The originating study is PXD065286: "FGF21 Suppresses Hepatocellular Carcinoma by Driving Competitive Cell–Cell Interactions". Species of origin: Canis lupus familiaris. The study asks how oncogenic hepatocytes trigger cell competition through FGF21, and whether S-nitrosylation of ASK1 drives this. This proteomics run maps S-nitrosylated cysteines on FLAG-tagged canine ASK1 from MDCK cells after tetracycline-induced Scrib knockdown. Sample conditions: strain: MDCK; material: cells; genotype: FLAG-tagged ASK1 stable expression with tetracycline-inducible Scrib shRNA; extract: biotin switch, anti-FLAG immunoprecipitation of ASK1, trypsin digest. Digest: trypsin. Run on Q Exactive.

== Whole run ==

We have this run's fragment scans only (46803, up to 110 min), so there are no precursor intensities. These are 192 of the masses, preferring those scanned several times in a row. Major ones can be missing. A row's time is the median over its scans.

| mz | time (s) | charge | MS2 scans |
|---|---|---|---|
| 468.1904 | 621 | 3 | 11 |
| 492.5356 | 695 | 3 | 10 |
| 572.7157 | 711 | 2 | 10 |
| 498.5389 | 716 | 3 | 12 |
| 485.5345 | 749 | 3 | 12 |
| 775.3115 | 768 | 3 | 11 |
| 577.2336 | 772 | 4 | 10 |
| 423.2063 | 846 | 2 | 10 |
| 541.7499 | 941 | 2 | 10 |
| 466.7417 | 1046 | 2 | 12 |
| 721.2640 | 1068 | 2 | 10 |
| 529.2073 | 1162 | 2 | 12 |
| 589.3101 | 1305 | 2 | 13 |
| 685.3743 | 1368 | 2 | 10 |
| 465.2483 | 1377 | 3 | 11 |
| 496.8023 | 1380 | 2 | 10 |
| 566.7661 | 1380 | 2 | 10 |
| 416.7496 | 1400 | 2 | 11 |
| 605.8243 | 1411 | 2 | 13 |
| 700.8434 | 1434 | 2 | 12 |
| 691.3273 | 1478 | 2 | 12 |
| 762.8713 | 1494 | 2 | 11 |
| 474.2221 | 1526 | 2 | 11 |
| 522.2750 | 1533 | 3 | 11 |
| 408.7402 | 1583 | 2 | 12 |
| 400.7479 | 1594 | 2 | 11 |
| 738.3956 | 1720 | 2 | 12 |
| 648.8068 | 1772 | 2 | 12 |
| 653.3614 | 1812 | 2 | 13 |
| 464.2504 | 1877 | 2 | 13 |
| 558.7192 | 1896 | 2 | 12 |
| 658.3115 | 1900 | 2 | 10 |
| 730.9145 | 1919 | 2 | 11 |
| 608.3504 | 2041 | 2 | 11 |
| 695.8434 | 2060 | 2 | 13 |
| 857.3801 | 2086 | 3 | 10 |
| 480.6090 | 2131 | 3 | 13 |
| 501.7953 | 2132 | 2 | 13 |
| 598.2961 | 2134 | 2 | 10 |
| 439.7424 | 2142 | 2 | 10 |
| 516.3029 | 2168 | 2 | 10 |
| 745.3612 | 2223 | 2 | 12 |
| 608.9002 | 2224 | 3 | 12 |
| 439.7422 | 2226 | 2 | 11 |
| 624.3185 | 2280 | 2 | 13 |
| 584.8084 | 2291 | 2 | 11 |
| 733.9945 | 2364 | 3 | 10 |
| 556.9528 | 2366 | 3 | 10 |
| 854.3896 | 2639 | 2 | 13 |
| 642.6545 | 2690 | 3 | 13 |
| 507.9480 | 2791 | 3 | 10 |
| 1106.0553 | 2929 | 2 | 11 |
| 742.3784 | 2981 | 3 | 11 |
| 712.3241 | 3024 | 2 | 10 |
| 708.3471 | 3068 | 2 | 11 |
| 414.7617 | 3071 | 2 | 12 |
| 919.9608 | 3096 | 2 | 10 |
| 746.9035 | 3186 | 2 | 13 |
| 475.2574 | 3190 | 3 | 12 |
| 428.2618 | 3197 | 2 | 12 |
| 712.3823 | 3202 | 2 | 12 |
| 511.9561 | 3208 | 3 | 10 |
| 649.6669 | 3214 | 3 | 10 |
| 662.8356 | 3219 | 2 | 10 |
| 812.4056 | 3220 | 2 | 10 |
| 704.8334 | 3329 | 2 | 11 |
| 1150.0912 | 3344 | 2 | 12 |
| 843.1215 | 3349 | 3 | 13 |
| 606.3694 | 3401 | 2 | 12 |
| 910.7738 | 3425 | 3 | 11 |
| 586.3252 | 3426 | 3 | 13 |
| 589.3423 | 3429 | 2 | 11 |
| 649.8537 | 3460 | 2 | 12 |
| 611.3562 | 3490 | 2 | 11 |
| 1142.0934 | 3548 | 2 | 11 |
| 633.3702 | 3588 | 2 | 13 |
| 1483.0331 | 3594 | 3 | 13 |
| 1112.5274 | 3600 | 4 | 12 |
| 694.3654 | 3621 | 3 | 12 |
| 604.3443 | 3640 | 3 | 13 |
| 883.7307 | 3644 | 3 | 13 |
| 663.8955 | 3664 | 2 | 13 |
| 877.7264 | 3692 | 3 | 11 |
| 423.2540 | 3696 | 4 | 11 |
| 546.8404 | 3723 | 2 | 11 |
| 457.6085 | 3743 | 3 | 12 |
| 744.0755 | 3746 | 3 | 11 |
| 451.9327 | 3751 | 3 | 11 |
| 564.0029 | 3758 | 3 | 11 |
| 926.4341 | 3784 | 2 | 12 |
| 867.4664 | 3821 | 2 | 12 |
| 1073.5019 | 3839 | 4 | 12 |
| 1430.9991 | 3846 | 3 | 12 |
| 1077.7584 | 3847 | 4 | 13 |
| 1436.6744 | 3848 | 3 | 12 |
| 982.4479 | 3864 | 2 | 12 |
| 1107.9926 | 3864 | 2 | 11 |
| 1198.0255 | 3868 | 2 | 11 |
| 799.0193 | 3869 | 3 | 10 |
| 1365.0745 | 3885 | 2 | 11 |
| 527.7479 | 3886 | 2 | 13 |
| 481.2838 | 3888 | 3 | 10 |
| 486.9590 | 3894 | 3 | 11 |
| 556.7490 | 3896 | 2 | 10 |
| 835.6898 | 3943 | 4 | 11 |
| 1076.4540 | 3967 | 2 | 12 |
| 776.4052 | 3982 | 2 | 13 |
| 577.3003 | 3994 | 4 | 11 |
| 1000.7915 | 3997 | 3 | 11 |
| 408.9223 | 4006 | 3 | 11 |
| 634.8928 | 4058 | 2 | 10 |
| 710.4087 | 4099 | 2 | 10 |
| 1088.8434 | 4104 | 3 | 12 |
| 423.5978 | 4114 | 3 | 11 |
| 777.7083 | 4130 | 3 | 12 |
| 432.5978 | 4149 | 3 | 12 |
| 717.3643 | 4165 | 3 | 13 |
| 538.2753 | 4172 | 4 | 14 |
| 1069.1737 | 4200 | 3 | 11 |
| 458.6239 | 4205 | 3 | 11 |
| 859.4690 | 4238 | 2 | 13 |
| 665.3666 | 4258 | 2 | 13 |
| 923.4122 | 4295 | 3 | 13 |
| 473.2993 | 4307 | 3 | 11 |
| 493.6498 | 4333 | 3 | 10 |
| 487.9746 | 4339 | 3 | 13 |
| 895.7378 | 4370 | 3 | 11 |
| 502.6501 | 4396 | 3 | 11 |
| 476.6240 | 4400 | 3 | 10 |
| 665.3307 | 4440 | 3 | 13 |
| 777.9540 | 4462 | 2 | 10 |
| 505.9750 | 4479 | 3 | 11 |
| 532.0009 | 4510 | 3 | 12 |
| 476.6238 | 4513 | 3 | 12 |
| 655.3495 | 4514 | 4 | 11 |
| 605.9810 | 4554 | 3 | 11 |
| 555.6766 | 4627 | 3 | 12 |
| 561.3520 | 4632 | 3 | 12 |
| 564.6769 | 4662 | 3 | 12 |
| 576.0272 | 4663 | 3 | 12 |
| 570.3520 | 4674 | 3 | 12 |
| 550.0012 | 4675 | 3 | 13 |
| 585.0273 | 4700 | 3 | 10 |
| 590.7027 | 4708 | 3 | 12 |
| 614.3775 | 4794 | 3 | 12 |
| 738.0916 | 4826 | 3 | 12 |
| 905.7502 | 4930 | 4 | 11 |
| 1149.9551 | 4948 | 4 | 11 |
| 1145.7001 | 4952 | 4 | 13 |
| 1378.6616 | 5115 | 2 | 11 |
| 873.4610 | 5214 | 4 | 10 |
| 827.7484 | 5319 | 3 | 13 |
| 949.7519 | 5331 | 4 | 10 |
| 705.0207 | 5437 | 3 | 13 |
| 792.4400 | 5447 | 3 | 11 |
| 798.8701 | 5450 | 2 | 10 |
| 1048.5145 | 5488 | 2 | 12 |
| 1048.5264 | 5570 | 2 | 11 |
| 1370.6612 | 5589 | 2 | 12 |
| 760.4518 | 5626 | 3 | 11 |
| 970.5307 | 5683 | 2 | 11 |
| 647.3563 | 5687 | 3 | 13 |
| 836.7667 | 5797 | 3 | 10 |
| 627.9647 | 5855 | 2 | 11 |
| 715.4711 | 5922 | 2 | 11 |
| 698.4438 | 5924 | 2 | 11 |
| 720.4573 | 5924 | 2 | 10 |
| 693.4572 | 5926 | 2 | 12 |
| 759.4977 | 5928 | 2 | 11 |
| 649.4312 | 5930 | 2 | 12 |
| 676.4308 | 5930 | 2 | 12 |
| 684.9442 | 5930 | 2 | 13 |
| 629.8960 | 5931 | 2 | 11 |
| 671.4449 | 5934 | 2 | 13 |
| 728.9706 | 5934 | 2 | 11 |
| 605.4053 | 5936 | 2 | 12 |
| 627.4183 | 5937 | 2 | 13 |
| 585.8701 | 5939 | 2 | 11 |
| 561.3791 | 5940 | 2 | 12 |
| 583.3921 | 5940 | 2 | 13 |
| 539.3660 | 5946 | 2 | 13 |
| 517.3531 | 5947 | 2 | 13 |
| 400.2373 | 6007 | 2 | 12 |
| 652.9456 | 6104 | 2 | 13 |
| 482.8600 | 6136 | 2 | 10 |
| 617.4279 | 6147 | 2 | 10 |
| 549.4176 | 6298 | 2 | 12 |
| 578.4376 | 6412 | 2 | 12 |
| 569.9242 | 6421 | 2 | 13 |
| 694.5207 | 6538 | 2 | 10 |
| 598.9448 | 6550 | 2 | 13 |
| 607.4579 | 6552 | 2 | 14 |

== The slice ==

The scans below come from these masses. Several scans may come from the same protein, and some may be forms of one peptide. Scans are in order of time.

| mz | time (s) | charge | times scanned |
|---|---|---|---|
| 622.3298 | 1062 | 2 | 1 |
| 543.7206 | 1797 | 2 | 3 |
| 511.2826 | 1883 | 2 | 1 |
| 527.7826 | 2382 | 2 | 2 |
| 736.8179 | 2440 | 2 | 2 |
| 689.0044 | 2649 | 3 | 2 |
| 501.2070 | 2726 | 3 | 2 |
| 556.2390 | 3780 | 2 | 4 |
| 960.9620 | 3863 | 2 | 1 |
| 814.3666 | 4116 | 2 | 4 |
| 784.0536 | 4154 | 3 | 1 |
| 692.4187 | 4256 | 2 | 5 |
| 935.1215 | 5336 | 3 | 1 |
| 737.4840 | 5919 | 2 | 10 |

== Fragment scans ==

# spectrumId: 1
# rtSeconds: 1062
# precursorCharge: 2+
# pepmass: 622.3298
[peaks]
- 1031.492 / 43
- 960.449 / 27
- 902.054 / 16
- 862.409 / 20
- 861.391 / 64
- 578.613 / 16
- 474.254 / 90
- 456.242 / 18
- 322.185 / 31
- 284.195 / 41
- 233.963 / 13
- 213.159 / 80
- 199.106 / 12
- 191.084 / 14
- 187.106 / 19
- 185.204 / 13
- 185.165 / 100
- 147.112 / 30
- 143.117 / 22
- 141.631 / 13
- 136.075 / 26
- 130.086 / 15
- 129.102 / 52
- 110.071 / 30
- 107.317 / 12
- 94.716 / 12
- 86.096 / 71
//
Ranking:
1) VLAVGTNDPTEK | good
Protein: Cell growth-regulating nucleolar protein (LOC606831, A0A8C0SSF9)
Labelled peaks: {"185.165": "a2", "474.254": "y4", "213.159": "b2", "86.096": "imm(L/I)", "861.391": "y8", "129.102": "y1-H2O", "1031.492": "y10", "284.195": "b3", "147.112": "y1", "960.449": "y9", "456.242": "y4-H2O", "130.086": "y1-NH3", "199.106": "internal PT"}

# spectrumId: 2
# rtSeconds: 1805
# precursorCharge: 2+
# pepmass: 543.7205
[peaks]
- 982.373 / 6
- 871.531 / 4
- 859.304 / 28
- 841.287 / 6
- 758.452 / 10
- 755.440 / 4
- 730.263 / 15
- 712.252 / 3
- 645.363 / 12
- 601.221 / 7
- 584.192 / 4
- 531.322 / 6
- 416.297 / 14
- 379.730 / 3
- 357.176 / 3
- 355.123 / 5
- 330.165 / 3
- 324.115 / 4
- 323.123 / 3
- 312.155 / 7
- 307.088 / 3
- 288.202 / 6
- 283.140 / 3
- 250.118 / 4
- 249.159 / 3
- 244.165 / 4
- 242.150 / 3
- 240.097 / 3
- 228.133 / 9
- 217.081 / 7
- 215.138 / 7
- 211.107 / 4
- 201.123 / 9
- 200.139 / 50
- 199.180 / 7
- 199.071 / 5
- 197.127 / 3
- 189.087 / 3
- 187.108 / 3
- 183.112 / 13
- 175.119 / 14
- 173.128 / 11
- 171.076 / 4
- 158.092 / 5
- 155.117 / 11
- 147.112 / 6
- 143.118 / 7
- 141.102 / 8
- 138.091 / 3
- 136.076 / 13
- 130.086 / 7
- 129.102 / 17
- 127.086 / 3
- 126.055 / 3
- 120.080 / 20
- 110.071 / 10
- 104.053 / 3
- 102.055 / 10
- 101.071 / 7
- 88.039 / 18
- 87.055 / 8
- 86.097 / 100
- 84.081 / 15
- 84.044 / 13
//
Ranking: unidentified

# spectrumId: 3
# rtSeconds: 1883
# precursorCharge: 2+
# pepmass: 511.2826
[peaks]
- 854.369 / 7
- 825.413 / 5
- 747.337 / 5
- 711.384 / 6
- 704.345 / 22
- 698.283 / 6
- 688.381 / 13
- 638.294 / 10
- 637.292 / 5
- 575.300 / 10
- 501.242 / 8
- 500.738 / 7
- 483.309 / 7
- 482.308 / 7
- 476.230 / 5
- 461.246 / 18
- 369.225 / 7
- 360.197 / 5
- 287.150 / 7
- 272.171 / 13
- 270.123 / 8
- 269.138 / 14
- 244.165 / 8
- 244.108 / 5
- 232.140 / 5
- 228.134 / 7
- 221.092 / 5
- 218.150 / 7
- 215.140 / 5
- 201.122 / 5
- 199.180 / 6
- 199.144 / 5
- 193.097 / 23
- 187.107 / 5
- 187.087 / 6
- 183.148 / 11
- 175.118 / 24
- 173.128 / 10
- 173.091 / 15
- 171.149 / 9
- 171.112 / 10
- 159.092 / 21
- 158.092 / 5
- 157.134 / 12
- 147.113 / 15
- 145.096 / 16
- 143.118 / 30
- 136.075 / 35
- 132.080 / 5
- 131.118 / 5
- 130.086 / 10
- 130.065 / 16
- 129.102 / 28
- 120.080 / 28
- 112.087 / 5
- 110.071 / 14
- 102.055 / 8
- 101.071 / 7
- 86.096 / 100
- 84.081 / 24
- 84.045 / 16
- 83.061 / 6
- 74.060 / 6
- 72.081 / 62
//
Ranking:
1) GYILVEEAK | firm
Protein: procollagen-proline 4-dioxygenase (P4HA2, A0A8C0QLQ2)
Labelled peaks: {"86.096": "imm(L/I)", "72.081": "imm(V)", "136.075": "imm(Y)", "129.102": "y1-H2O", "84.081": "imm(K-NH3)", "193.097": "a2", "84.045": "imm(E-H2O)", "147.113": "y1", "688.381": "y6", "130.086": "y1-NH3", "575.300": "y5", "102.055": "imm(E)", "218.150": "y2", "201.122": "y2-NH3", "221.092": "b2", "476.230": "y4"}

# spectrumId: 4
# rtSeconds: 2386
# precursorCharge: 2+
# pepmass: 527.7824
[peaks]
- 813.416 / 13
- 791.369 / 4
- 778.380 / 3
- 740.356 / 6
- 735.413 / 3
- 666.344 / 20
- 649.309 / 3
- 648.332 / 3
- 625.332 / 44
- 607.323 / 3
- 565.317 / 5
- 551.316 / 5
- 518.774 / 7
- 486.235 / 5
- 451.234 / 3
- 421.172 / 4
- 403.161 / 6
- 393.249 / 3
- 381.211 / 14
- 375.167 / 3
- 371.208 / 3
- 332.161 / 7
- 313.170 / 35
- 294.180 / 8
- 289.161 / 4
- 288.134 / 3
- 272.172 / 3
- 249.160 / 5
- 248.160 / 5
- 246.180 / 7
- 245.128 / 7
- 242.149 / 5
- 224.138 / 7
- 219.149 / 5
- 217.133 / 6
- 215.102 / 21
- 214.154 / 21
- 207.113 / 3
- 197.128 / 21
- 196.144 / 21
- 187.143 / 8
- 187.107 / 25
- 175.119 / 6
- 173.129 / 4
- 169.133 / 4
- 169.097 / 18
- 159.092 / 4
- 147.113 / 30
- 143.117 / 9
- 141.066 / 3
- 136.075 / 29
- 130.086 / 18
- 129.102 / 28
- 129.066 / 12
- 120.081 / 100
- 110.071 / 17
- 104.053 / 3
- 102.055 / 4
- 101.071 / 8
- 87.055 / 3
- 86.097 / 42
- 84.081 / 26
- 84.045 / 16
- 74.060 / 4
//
Ranking:
1) QLYEQFVK | good
Protein: N-acetylglucosamine-1-phosphate transferase subunits alpha and beta (SYCP3, A0A8C0MWA4)
Labelled peaks: {"120.081": "imm(F)", "86.097": "imm(L/I)", "147.113": "y1", "136.075": "imm(Y)", "129.102": "y1-H2O", "84.081": "imm(K-NH3)", "214.154": "a2", "130.086": "y1-NH3", "84.045": "imm(E-H2O)", "813.416": "y6", "101.071": "a1", "224.138": "b2-H2O", "246.180": "y2", "518.774": "parent-H2O++", "403.161": "internal YEQ-H2O", "242.149": "b2", "102.055": "imm(E)", "421.172": "internal YEQ", "791.369": "b6-H2O", "393.249": "y3"}

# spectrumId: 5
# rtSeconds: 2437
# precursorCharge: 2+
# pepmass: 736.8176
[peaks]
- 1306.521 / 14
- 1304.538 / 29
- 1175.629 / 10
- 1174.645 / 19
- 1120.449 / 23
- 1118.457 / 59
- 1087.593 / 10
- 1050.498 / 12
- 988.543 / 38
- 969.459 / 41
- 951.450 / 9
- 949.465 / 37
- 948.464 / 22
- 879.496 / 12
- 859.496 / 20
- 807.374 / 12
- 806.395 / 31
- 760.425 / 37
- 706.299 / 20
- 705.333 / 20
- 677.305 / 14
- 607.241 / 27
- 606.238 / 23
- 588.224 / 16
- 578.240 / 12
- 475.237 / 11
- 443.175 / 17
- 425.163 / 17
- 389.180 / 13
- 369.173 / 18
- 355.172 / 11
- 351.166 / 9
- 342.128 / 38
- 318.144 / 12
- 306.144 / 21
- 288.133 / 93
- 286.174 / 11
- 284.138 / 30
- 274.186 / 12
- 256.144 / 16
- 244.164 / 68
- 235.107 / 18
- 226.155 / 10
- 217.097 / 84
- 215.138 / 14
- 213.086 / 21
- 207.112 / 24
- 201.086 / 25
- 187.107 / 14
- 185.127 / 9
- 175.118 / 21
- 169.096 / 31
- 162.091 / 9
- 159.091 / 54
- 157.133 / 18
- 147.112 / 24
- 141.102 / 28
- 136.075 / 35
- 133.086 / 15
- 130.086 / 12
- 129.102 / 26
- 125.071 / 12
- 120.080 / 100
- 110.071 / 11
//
Ranking:
1) APWC[+45.9877]YTTNSEVR | good
Protein: Plasminogen (Q8WMR1)
Labelled peaks: {"1118.457": "y9", "159.091": "imm(W)", "969.459": "y8", "136.075": "imm(Y)", "169.096": "b2", "806.395": "y7", "1304.538": "y10", "141.102": "a2", "175.118": "y1", "274.186": "y2", "355.172": "b3", "951.450": "y8-H2O"}

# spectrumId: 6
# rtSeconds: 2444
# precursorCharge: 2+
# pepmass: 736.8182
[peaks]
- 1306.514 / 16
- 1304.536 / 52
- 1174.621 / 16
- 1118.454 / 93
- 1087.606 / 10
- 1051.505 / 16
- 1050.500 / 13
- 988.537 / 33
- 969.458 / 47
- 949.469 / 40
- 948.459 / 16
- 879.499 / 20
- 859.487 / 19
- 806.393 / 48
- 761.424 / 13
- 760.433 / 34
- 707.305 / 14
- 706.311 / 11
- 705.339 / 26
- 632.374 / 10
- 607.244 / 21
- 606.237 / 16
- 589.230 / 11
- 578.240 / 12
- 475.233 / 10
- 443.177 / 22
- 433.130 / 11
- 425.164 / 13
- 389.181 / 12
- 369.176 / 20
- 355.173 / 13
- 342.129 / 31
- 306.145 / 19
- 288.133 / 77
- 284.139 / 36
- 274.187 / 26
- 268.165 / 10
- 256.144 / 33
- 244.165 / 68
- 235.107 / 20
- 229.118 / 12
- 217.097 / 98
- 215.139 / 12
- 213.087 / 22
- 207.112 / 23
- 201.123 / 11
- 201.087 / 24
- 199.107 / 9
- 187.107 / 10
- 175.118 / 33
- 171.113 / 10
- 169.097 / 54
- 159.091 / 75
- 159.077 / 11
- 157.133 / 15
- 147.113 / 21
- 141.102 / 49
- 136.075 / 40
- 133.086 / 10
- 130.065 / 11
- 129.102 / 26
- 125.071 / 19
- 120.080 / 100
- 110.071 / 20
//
Same precursor as scan 5 and at about the same time. Shared peaks include scan 5's b2, b3, y1, y2, y7, y8, y9 and y10.
Ranking:
1) APWC[+45.9877]YTTNSEVR | good
Protein: Plasminogen (Q8WMR1)
Labelled peaks: {"1118.454": "y9", "159.091": "imm(W)", "169.097": "b2", "1304.536": "y10", "141.102": "a2", "806.393": "y7", "969.458": "y8", "136.075": "imm(Y)", "175.118": "y1", "705.339": "y6", "274.187": "y2", "355.173": "b3"}

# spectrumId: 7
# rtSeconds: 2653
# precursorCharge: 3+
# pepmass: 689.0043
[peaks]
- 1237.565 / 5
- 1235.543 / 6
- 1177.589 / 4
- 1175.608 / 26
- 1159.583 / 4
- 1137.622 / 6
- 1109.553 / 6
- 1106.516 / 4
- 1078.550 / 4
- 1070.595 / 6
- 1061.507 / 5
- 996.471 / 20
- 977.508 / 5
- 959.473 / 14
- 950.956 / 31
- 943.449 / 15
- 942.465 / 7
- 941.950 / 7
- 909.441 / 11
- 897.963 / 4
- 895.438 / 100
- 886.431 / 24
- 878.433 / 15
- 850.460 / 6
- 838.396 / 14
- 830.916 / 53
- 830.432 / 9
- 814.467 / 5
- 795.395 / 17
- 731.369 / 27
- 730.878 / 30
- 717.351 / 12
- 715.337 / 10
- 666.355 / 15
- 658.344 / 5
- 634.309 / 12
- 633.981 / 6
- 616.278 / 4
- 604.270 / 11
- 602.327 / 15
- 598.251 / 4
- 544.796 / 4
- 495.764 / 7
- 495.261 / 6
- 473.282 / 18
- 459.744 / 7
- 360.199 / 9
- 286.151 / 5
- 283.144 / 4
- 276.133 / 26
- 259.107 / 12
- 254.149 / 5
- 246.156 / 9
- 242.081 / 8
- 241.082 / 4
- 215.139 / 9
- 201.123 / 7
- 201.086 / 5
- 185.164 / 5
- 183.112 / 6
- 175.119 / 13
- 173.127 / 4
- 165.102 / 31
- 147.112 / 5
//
Ranking:
1) FQEAEERPTVFEELGQR | firm
Protein: Heat shock protein 105 kDa (HSPH1, A0A8C0PBA6)
Labelled peaks: {"895.438": "y15++", "830.916": "y14++", "950.956": "y16-NH3++", "730.878": "y12++", "731.369": "y6", "276.133": "b2", "1175.608": "y10", "886.431": "y15-H2O++", "473.282": "y4", "795.395": "y13++", "666.355": "y11++", "602.327": "y5", "878.433": "y7", "959.473": "y16++", "175.119": "y1", "259.107": "b2-NH3", "360.199": "y3", "201.123": "internal TV", "183.112": "internal TV-H2O", "286.151": "y2-NH3", "201.086": "internal EA", "977.508": "y8", "173.127": "internal TV-CO", "1078.550": "y9"}
Probable second peptide in the scan: RAEDGSVIDYELIDQDAR, charge 3, m/z 689.00; its peaks: y2 246.156, y5 604.270, b7 715.337, y6 717.351, y7 830.432, b9 943.449, b10 1106.516, y10 1237.565

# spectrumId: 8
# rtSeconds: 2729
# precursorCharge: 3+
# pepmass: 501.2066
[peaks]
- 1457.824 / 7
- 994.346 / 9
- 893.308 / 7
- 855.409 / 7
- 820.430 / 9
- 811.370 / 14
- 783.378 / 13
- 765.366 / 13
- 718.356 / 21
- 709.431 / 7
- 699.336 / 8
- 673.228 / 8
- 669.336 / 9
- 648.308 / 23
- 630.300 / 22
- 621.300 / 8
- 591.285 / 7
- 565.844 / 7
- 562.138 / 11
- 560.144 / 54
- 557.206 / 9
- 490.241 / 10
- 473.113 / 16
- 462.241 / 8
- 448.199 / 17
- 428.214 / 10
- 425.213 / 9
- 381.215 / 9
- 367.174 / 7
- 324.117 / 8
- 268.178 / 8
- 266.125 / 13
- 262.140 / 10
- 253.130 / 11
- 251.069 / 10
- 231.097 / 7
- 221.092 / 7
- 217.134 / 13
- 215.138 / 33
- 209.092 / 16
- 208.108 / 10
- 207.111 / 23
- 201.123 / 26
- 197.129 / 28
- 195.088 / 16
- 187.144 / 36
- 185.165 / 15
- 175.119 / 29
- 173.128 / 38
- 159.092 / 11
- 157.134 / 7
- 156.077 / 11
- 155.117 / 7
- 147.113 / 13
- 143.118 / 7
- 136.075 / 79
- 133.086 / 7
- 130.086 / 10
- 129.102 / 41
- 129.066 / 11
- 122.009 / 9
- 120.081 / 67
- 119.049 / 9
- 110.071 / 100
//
Ranking:
1) ELAGHTGYLSC[+45.9877]C[+45.9877]R | good
Protein: Guanine nucleotide-binding protein G(I)/G(S)/G(T) subunit beta-1 (GNB1, P62872)
Labelled peaks: {"110.071": "imm(H)", "136.075": "imm(Y)", "560.144": "y4", "215.138": "a2", "175.119": "y1", "648.308": "b7-H2O", "473.113": "y3", "811.370": "b8-H2O", "266.125": "internal AGH", "490.241": "b5-H2O", "557.206": "y9-H2O++", "673.228": "y5", "324.117": "y2", "367.174": "internal AGHT", "591.285": "b6-H2O", "893.308": "y7"}

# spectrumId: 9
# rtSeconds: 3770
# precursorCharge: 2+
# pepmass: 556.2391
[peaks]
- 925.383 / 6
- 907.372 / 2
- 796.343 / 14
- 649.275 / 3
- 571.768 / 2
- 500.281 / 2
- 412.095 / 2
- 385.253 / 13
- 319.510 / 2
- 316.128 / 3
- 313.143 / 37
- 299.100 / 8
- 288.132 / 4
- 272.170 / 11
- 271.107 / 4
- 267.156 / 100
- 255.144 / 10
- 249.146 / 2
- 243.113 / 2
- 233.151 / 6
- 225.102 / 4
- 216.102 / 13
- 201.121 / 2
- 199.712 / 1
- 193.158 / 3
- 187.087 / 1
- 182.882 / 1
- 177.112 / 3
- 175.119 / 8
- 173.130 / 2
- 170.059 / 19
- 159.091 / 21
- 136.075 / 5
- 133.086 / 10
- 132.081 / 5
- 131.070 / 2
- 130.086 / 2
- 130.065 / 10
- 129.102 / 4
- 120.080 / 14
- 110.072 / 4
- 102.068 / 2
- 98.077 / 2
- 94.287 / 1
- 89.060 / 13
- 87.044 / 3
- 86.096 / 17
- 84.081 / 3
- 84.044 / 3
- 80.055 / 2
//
Ranking:
1) WEFC[+45.9877]DIPR | good
Protein: Plasminogen (Q8WMR1)
Labelled peaks: {"159.091": "imm(W)", "86.096": "imm(L/I)", "120.080": "imm(F)", "796.343": "y6", "385.253": "y3", "272.170": "y2", "255.144": "y2-NH3", "175.119": "y1", "925.383": "y7", "288.132": "a2", "649.275": "y5", "316.128": "b2", "84.044": "imm(E-H2O)", "412.095": "internal FC[+45.9877]D", "500.281": "y4", "907.372": "y7-H2O"}

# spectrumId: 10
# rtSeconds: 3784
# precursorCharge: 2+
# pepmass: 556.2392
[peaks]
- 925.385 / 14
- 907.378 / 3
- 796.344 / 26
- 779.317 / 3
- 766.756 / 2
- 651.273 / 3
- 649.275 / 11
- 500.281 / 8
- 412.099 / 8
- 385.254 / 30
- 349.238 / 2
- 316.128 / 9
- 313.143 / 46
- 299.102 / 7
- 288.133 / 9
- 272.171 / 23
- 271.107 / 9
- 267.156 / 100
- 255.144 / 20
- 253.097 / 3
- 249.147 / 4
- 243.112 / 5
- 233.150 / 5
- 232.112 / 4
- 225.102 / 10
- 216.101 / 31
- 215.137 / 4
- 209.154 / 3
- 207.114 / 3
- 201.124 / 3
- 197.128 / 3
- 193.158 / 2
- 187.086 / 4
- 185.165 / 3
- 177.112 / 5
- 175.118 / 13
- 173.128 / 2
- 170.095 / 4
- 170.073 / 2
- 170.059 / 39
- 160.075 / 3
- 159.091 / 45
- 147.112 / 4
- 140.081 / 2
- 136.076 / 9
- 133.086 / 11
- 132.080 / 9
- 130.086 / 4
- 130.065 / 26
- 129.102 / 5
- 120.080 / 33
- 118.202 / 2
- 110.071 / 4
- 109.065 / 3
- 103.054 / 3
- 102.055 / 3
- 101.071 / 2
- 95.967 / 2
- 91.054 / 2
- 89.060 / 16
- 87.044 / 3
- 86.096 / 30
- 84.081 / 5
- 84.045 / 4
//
The same precursor as scan 9 and at about the same time. The peaks in common include that scan's b2, y1, y2, y3, y4, y5, y6 and y7.
Ranking:
1) WEFC[+45.9877]DIPR | good
Protein: Plasminogen (Q8WMR1)
Labelled peaks: {"159.091": "imm(W)", "120.080": "imm(F)", "86.096": "imm(L/I)", "385.254": "y3", "796.344": "y6", "272.171": "y2", "255.144": "y2-NH3", "925.385": "y7", "175.118": "y1", "649.275": "y5", "288.133": "a2", "316.128": "b2", "412.099": "internal FC[+45.9877]D", "500.281": "y4", "84.045": "imm(E-H2O)", "907.378": "y7-H2O", "102.055": "imm(E)", "779.317": "y6-NH3"}

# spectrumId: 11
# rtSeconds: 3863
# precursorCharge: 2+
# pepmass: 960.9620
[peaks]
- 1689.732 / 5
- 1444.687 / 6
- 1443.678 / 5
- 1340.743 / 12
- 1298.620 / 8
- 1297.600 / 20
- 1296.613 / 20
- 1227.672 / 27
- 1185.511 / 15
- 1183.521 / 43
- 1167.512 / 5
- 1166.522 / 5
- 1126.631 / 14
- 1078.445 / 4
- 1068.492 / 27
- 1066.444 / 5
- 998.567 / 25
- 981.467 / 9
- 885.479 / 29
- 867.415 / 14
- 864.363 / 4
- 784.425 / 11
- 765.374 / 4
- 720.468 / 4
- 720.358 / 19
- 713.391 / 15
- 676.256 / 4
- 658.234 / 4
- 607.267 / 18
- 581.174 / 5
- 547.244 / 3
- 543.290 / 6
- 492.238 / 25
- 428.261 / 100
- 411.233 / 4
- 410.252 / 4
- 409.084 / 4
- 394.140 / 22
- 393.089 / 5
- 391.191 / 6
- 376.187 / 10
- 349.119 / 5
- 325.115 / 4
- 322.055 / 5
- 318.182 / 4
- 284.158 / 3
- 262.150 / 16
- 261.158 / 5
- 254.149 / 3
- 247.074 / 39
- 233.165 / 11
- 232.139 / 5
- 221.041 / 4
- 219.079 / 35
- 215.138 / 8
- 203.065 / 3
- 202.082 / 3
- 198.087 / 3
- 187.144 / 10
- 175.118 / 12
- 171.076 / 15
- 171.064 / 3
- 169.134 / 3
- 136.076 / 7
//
Ranking:
1) AC[+45.9877]GDSTLTQITAGLDPVGR | good
Protein: a variant or close relative of Guanine nucleotide-binding protein G(I)/G(S)/G(T) subunit beta-1 (GNB1, P62872)
Labelled peaks: {"428.261": "y4", "885.479": "y9", "1227.672": "y12", "998.567": "y10", "713.391": "y7", "1126.631": "y11", "175.118": "y1", "1340.743": "y13", "784.425": "y8", "543.290": "y5", "322.055": "internal C[+45.9877]GD", "581.174": "b6", "393.089": "b4", "232.139": "y2", "676.256": "b7-H2O", "221.041": "b2", "409.084": "internal C[+45.9877]GDS", "410.252": "y4-H2O", "411.233": "y4-NH3", "254.149": "internal PVG"}

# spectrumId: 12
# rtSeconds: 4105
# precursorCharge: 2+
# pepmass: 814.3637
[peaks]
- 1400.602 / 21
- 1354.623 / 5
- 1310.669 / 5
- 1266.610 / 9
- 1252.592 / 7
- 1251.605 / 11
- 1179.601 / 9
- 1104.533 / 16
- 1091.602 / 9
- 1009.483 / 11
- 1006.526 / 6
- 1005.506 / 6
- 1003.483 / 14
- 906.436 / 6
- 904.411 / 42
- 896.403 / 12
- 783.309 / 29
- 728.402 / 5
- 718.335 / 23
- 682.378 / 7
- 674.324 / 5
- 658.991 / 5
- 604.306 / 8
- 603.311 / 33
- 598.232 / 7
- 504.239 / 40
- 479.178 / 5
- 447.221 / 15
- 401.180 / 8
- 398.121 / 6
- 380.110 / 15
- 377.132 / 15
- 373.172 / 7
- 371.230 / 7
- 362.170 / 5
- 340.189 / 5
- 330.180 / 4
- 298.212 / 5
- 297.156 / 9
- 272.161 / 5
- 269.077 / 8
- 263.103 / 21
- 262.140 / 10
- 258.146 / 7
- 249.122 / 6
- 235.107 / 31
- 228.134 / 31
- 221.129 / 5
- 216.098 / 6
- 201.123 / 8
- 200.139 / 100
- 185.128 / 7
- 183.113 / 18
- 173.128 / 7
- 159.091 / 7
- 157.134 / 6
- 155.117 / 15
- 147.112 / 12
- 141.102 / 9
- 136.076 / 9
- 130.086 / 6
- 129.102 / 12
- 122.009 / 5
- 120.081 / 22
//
Ranking:
1) NIC[+45.9877]FTVWDVGGQDK | good
Protein: ADP-ribosylation factor (ARF4, A0A8C0PK84)
Labelled peaks: {"200.139": "a2", "904.411": "y8", "504.239": "y5", "603.311": "y6", "228.134": "b2", "718.335": "y7", "120.081": "imm(F)", "1400.602": "y12", "183.113": "internal TV-H2O", "1104.533": "y10", "380.110": "internal C[+45.9877]FT-H2O", "377.132": "b3", "447.221": "y4", "1003.483": "y9", "129.102": "y1-H2O", "147.112": "y1", "1251.605": "y11", "262.140": "y2", "201.123": "internal TV", "401.180": "internal VWD", "373.172": "y3-NH3", "159.091": "imm(W)", "173.128": "internal TV-CO", "130.086": "y1-NH3", "398.121": "internal C[+45.9877]FT", "249.122": "internal FT", "221.129": "internal FT-CO"}

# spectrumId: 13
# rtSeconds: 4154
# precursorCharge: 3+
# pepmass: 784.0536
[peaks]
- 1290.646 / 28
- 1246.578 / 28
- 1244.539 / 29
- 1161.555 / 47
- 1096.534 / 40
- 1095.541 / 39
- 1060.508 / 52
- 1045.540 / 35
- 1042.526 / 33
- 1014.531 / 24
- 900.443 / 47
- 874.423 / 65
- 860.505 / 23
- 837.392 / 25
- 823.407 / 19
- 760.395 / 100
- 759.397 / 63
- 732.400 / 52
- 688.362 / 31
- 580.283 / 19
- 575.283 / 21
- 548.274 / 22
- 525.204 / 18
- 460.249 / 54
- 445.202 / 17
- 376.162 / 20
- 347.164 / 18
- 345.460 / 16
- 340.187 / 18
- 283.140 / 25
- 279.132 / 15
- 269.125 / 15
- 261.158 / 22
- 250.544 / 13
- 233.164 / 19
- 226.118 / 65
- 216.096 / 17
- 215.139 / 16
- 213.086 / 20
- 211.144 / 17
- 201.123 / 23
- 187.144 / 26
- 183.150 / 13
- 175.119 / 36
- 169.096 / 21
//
Ranking:
1) REPYTLPQGFTWDALDLGDR | firm
Protein: Glycylpeptide N-tetradecanoyltransferase (NMT1, A0A8C0MIU6)
Labelled peaks: {"760.395": "b6", "226.118": "internal PQ", "874.423": "y8", "759.397": "y7", "460.249": "y4", "732.400": "a6", "1060.508": "y9", "1161.555": "y10", "175.119": "y1", "1042.526": "b9", "688.362": "y6", "1290.646": "b11", "187.144": "internal TL-CO", "283.140": "internal PQG", "1014.531": "a9", "575.283": "y5", "347.164": "y3", "211.144": "internal LP", "215.139": "internal TL", "279.132": "y5-H2O++", "269.125": "b2-NH3", "183.150": "internal LP-CO"}

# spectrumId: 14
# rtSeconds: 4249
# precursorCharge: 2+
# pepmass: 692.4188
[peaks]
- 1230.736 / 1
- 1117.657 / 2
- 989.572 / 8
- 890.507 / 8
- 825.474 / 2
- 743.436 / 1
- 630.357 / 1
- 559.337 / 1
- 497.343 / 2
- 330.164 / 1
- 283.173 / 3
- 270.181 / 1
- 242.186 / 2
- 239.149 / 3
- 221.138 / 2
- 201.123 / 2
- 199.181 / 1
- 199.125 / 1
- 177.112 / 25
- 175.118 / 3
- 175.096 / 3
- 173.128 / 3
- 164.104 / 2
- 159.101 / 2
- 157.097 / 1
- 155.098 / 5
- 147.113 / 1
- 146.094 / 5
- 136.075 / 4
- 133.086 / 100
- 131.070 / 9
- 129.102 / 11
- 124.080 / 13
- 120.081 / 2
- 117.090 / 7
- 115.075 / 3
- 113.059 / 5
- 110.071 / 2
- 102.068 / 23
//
Ranking: none found

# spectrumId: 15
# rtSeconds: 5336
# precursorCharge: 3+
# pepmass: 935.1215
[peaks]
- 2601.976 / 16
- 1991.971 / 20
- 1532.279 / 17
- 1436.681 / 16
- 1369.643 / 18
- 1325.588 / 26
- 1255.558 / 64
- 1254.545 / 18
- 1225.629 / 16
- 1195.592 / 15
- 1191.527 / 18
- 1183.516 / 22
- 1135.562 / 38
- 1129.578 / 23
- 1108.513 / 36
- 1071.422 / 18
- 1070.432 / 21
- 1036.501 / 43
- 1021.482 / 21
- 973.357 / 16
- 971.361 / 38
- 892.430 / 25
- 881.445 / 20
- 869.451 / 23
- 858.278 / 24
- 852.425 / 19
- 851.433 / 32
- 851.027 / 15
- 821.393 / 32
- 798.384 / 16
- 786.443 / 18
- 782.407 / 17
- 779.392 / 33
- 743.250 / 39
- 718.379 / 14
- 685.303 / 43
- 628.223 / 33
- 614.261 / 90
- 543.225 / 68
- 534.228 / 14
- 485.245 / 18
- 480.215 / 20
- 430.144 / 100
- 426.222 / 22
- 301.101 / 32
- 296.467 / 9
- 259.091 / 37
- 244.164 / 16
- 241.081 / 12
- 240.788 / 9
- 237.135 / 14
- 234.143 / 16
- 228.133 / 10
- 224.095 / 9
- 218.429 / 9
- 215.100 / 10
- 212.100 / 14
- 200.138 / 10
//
Ranking:
1) VHNESVLEQVWNIFSEASSNEAVSK | good
Protein: Cell growth-regulating nucleolar protein (LOC606831, A0A8C0SSF9)
Labelled peaks: {"1255.558": "y12", "1036.501": "b9", "1135.562": "b10", "1108.513": "y11", "779.392": "b7", "821.393": "y8", "892.430": "y9", "1021.482": "y10", "480.215": "b4", "1191.527": "b21-H2O++", "234.143": "y2", "237.135": "b2"}

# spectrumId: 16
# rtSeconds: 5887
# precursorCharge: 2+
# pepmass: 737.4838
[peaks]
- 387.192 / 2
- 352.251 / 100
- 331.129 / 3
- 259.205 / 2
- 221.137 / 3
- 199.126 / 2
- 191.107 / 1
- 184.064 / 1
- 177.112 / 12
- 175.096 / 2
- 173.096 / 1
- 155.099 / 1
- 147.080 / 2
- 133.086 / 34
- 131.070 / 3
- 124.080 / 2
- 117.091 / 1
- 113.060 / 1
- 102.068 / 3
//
Ranking: unidentified

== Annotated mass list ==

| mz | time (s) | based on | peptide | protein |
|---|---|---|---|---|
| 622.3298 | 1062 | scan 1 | VLAVGTNDPTEK | Cell growth-regulating nucleolar protein (A0A8C0SSF9) |
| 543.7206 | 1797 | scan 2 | not assigned | - |
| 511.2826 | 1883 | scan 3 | GYILVEEAK | P4HA2 |
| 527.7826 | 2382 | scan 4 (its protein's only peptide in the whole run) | QLYEQFVK | SYCP3 (rests on one peptide) |
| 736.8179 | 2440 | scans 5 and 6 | APWC[+45.9877]YTTNSEVR | Plasminogen (Q8WMR1) |
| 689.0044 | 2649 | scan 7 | FQEAEERPTVFEELGQR | HSPH1 |
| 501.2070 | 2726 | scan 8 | ELAGHTGYLSC[+45.9877]C[+45.9877]R | GNB1 |
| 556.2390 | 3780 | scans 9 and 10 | WEFC[+45.9877]DIPR | Plasminogen (Q8WMR1) |
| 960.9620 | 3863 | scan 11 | AC[+45.9877]GDSTLTQITAGLDPVGR | a variant or close relative of GNB1 |
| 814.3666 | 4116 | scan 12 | NIC[+45.9877]FTVWDVGGQDK | ARF4 |
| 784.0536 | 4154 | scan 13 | REPYTLPQGFTWDALDLGDR | NMT1 |
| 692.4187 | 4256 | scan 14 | not assigned | - |
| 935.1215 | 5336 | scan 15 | VHNESVLEQVWNIFSEASSNEAVSK | Cell growth-regulating nucleolar protein (A0A8C0SSF9) |
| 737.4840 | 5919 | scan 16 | likely an ethoxylated polymer, one of a series 44.026 Da apart in neutral mass | - |

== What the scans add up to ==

- Scans 1 and 15: 2 peptides of Cell growth-regulating nucleolar protein (LOC606831, A0A8C0SSF9). These scans cover residues 124-148 and 170-181 of its 380 residues.
- Scans 5, 6, 9 and 10: 2 peptides of Plasminogen (Q8WMR1). These scans cover residues 157-164 and 235-246 of its 359 residues.
- Scans 8 and 11: 2 peptides of Guanine nucleotide-binding protein G(I)/G(S)/G(T) subunit beta-1 (GNB1, P62872) or of its close relatives.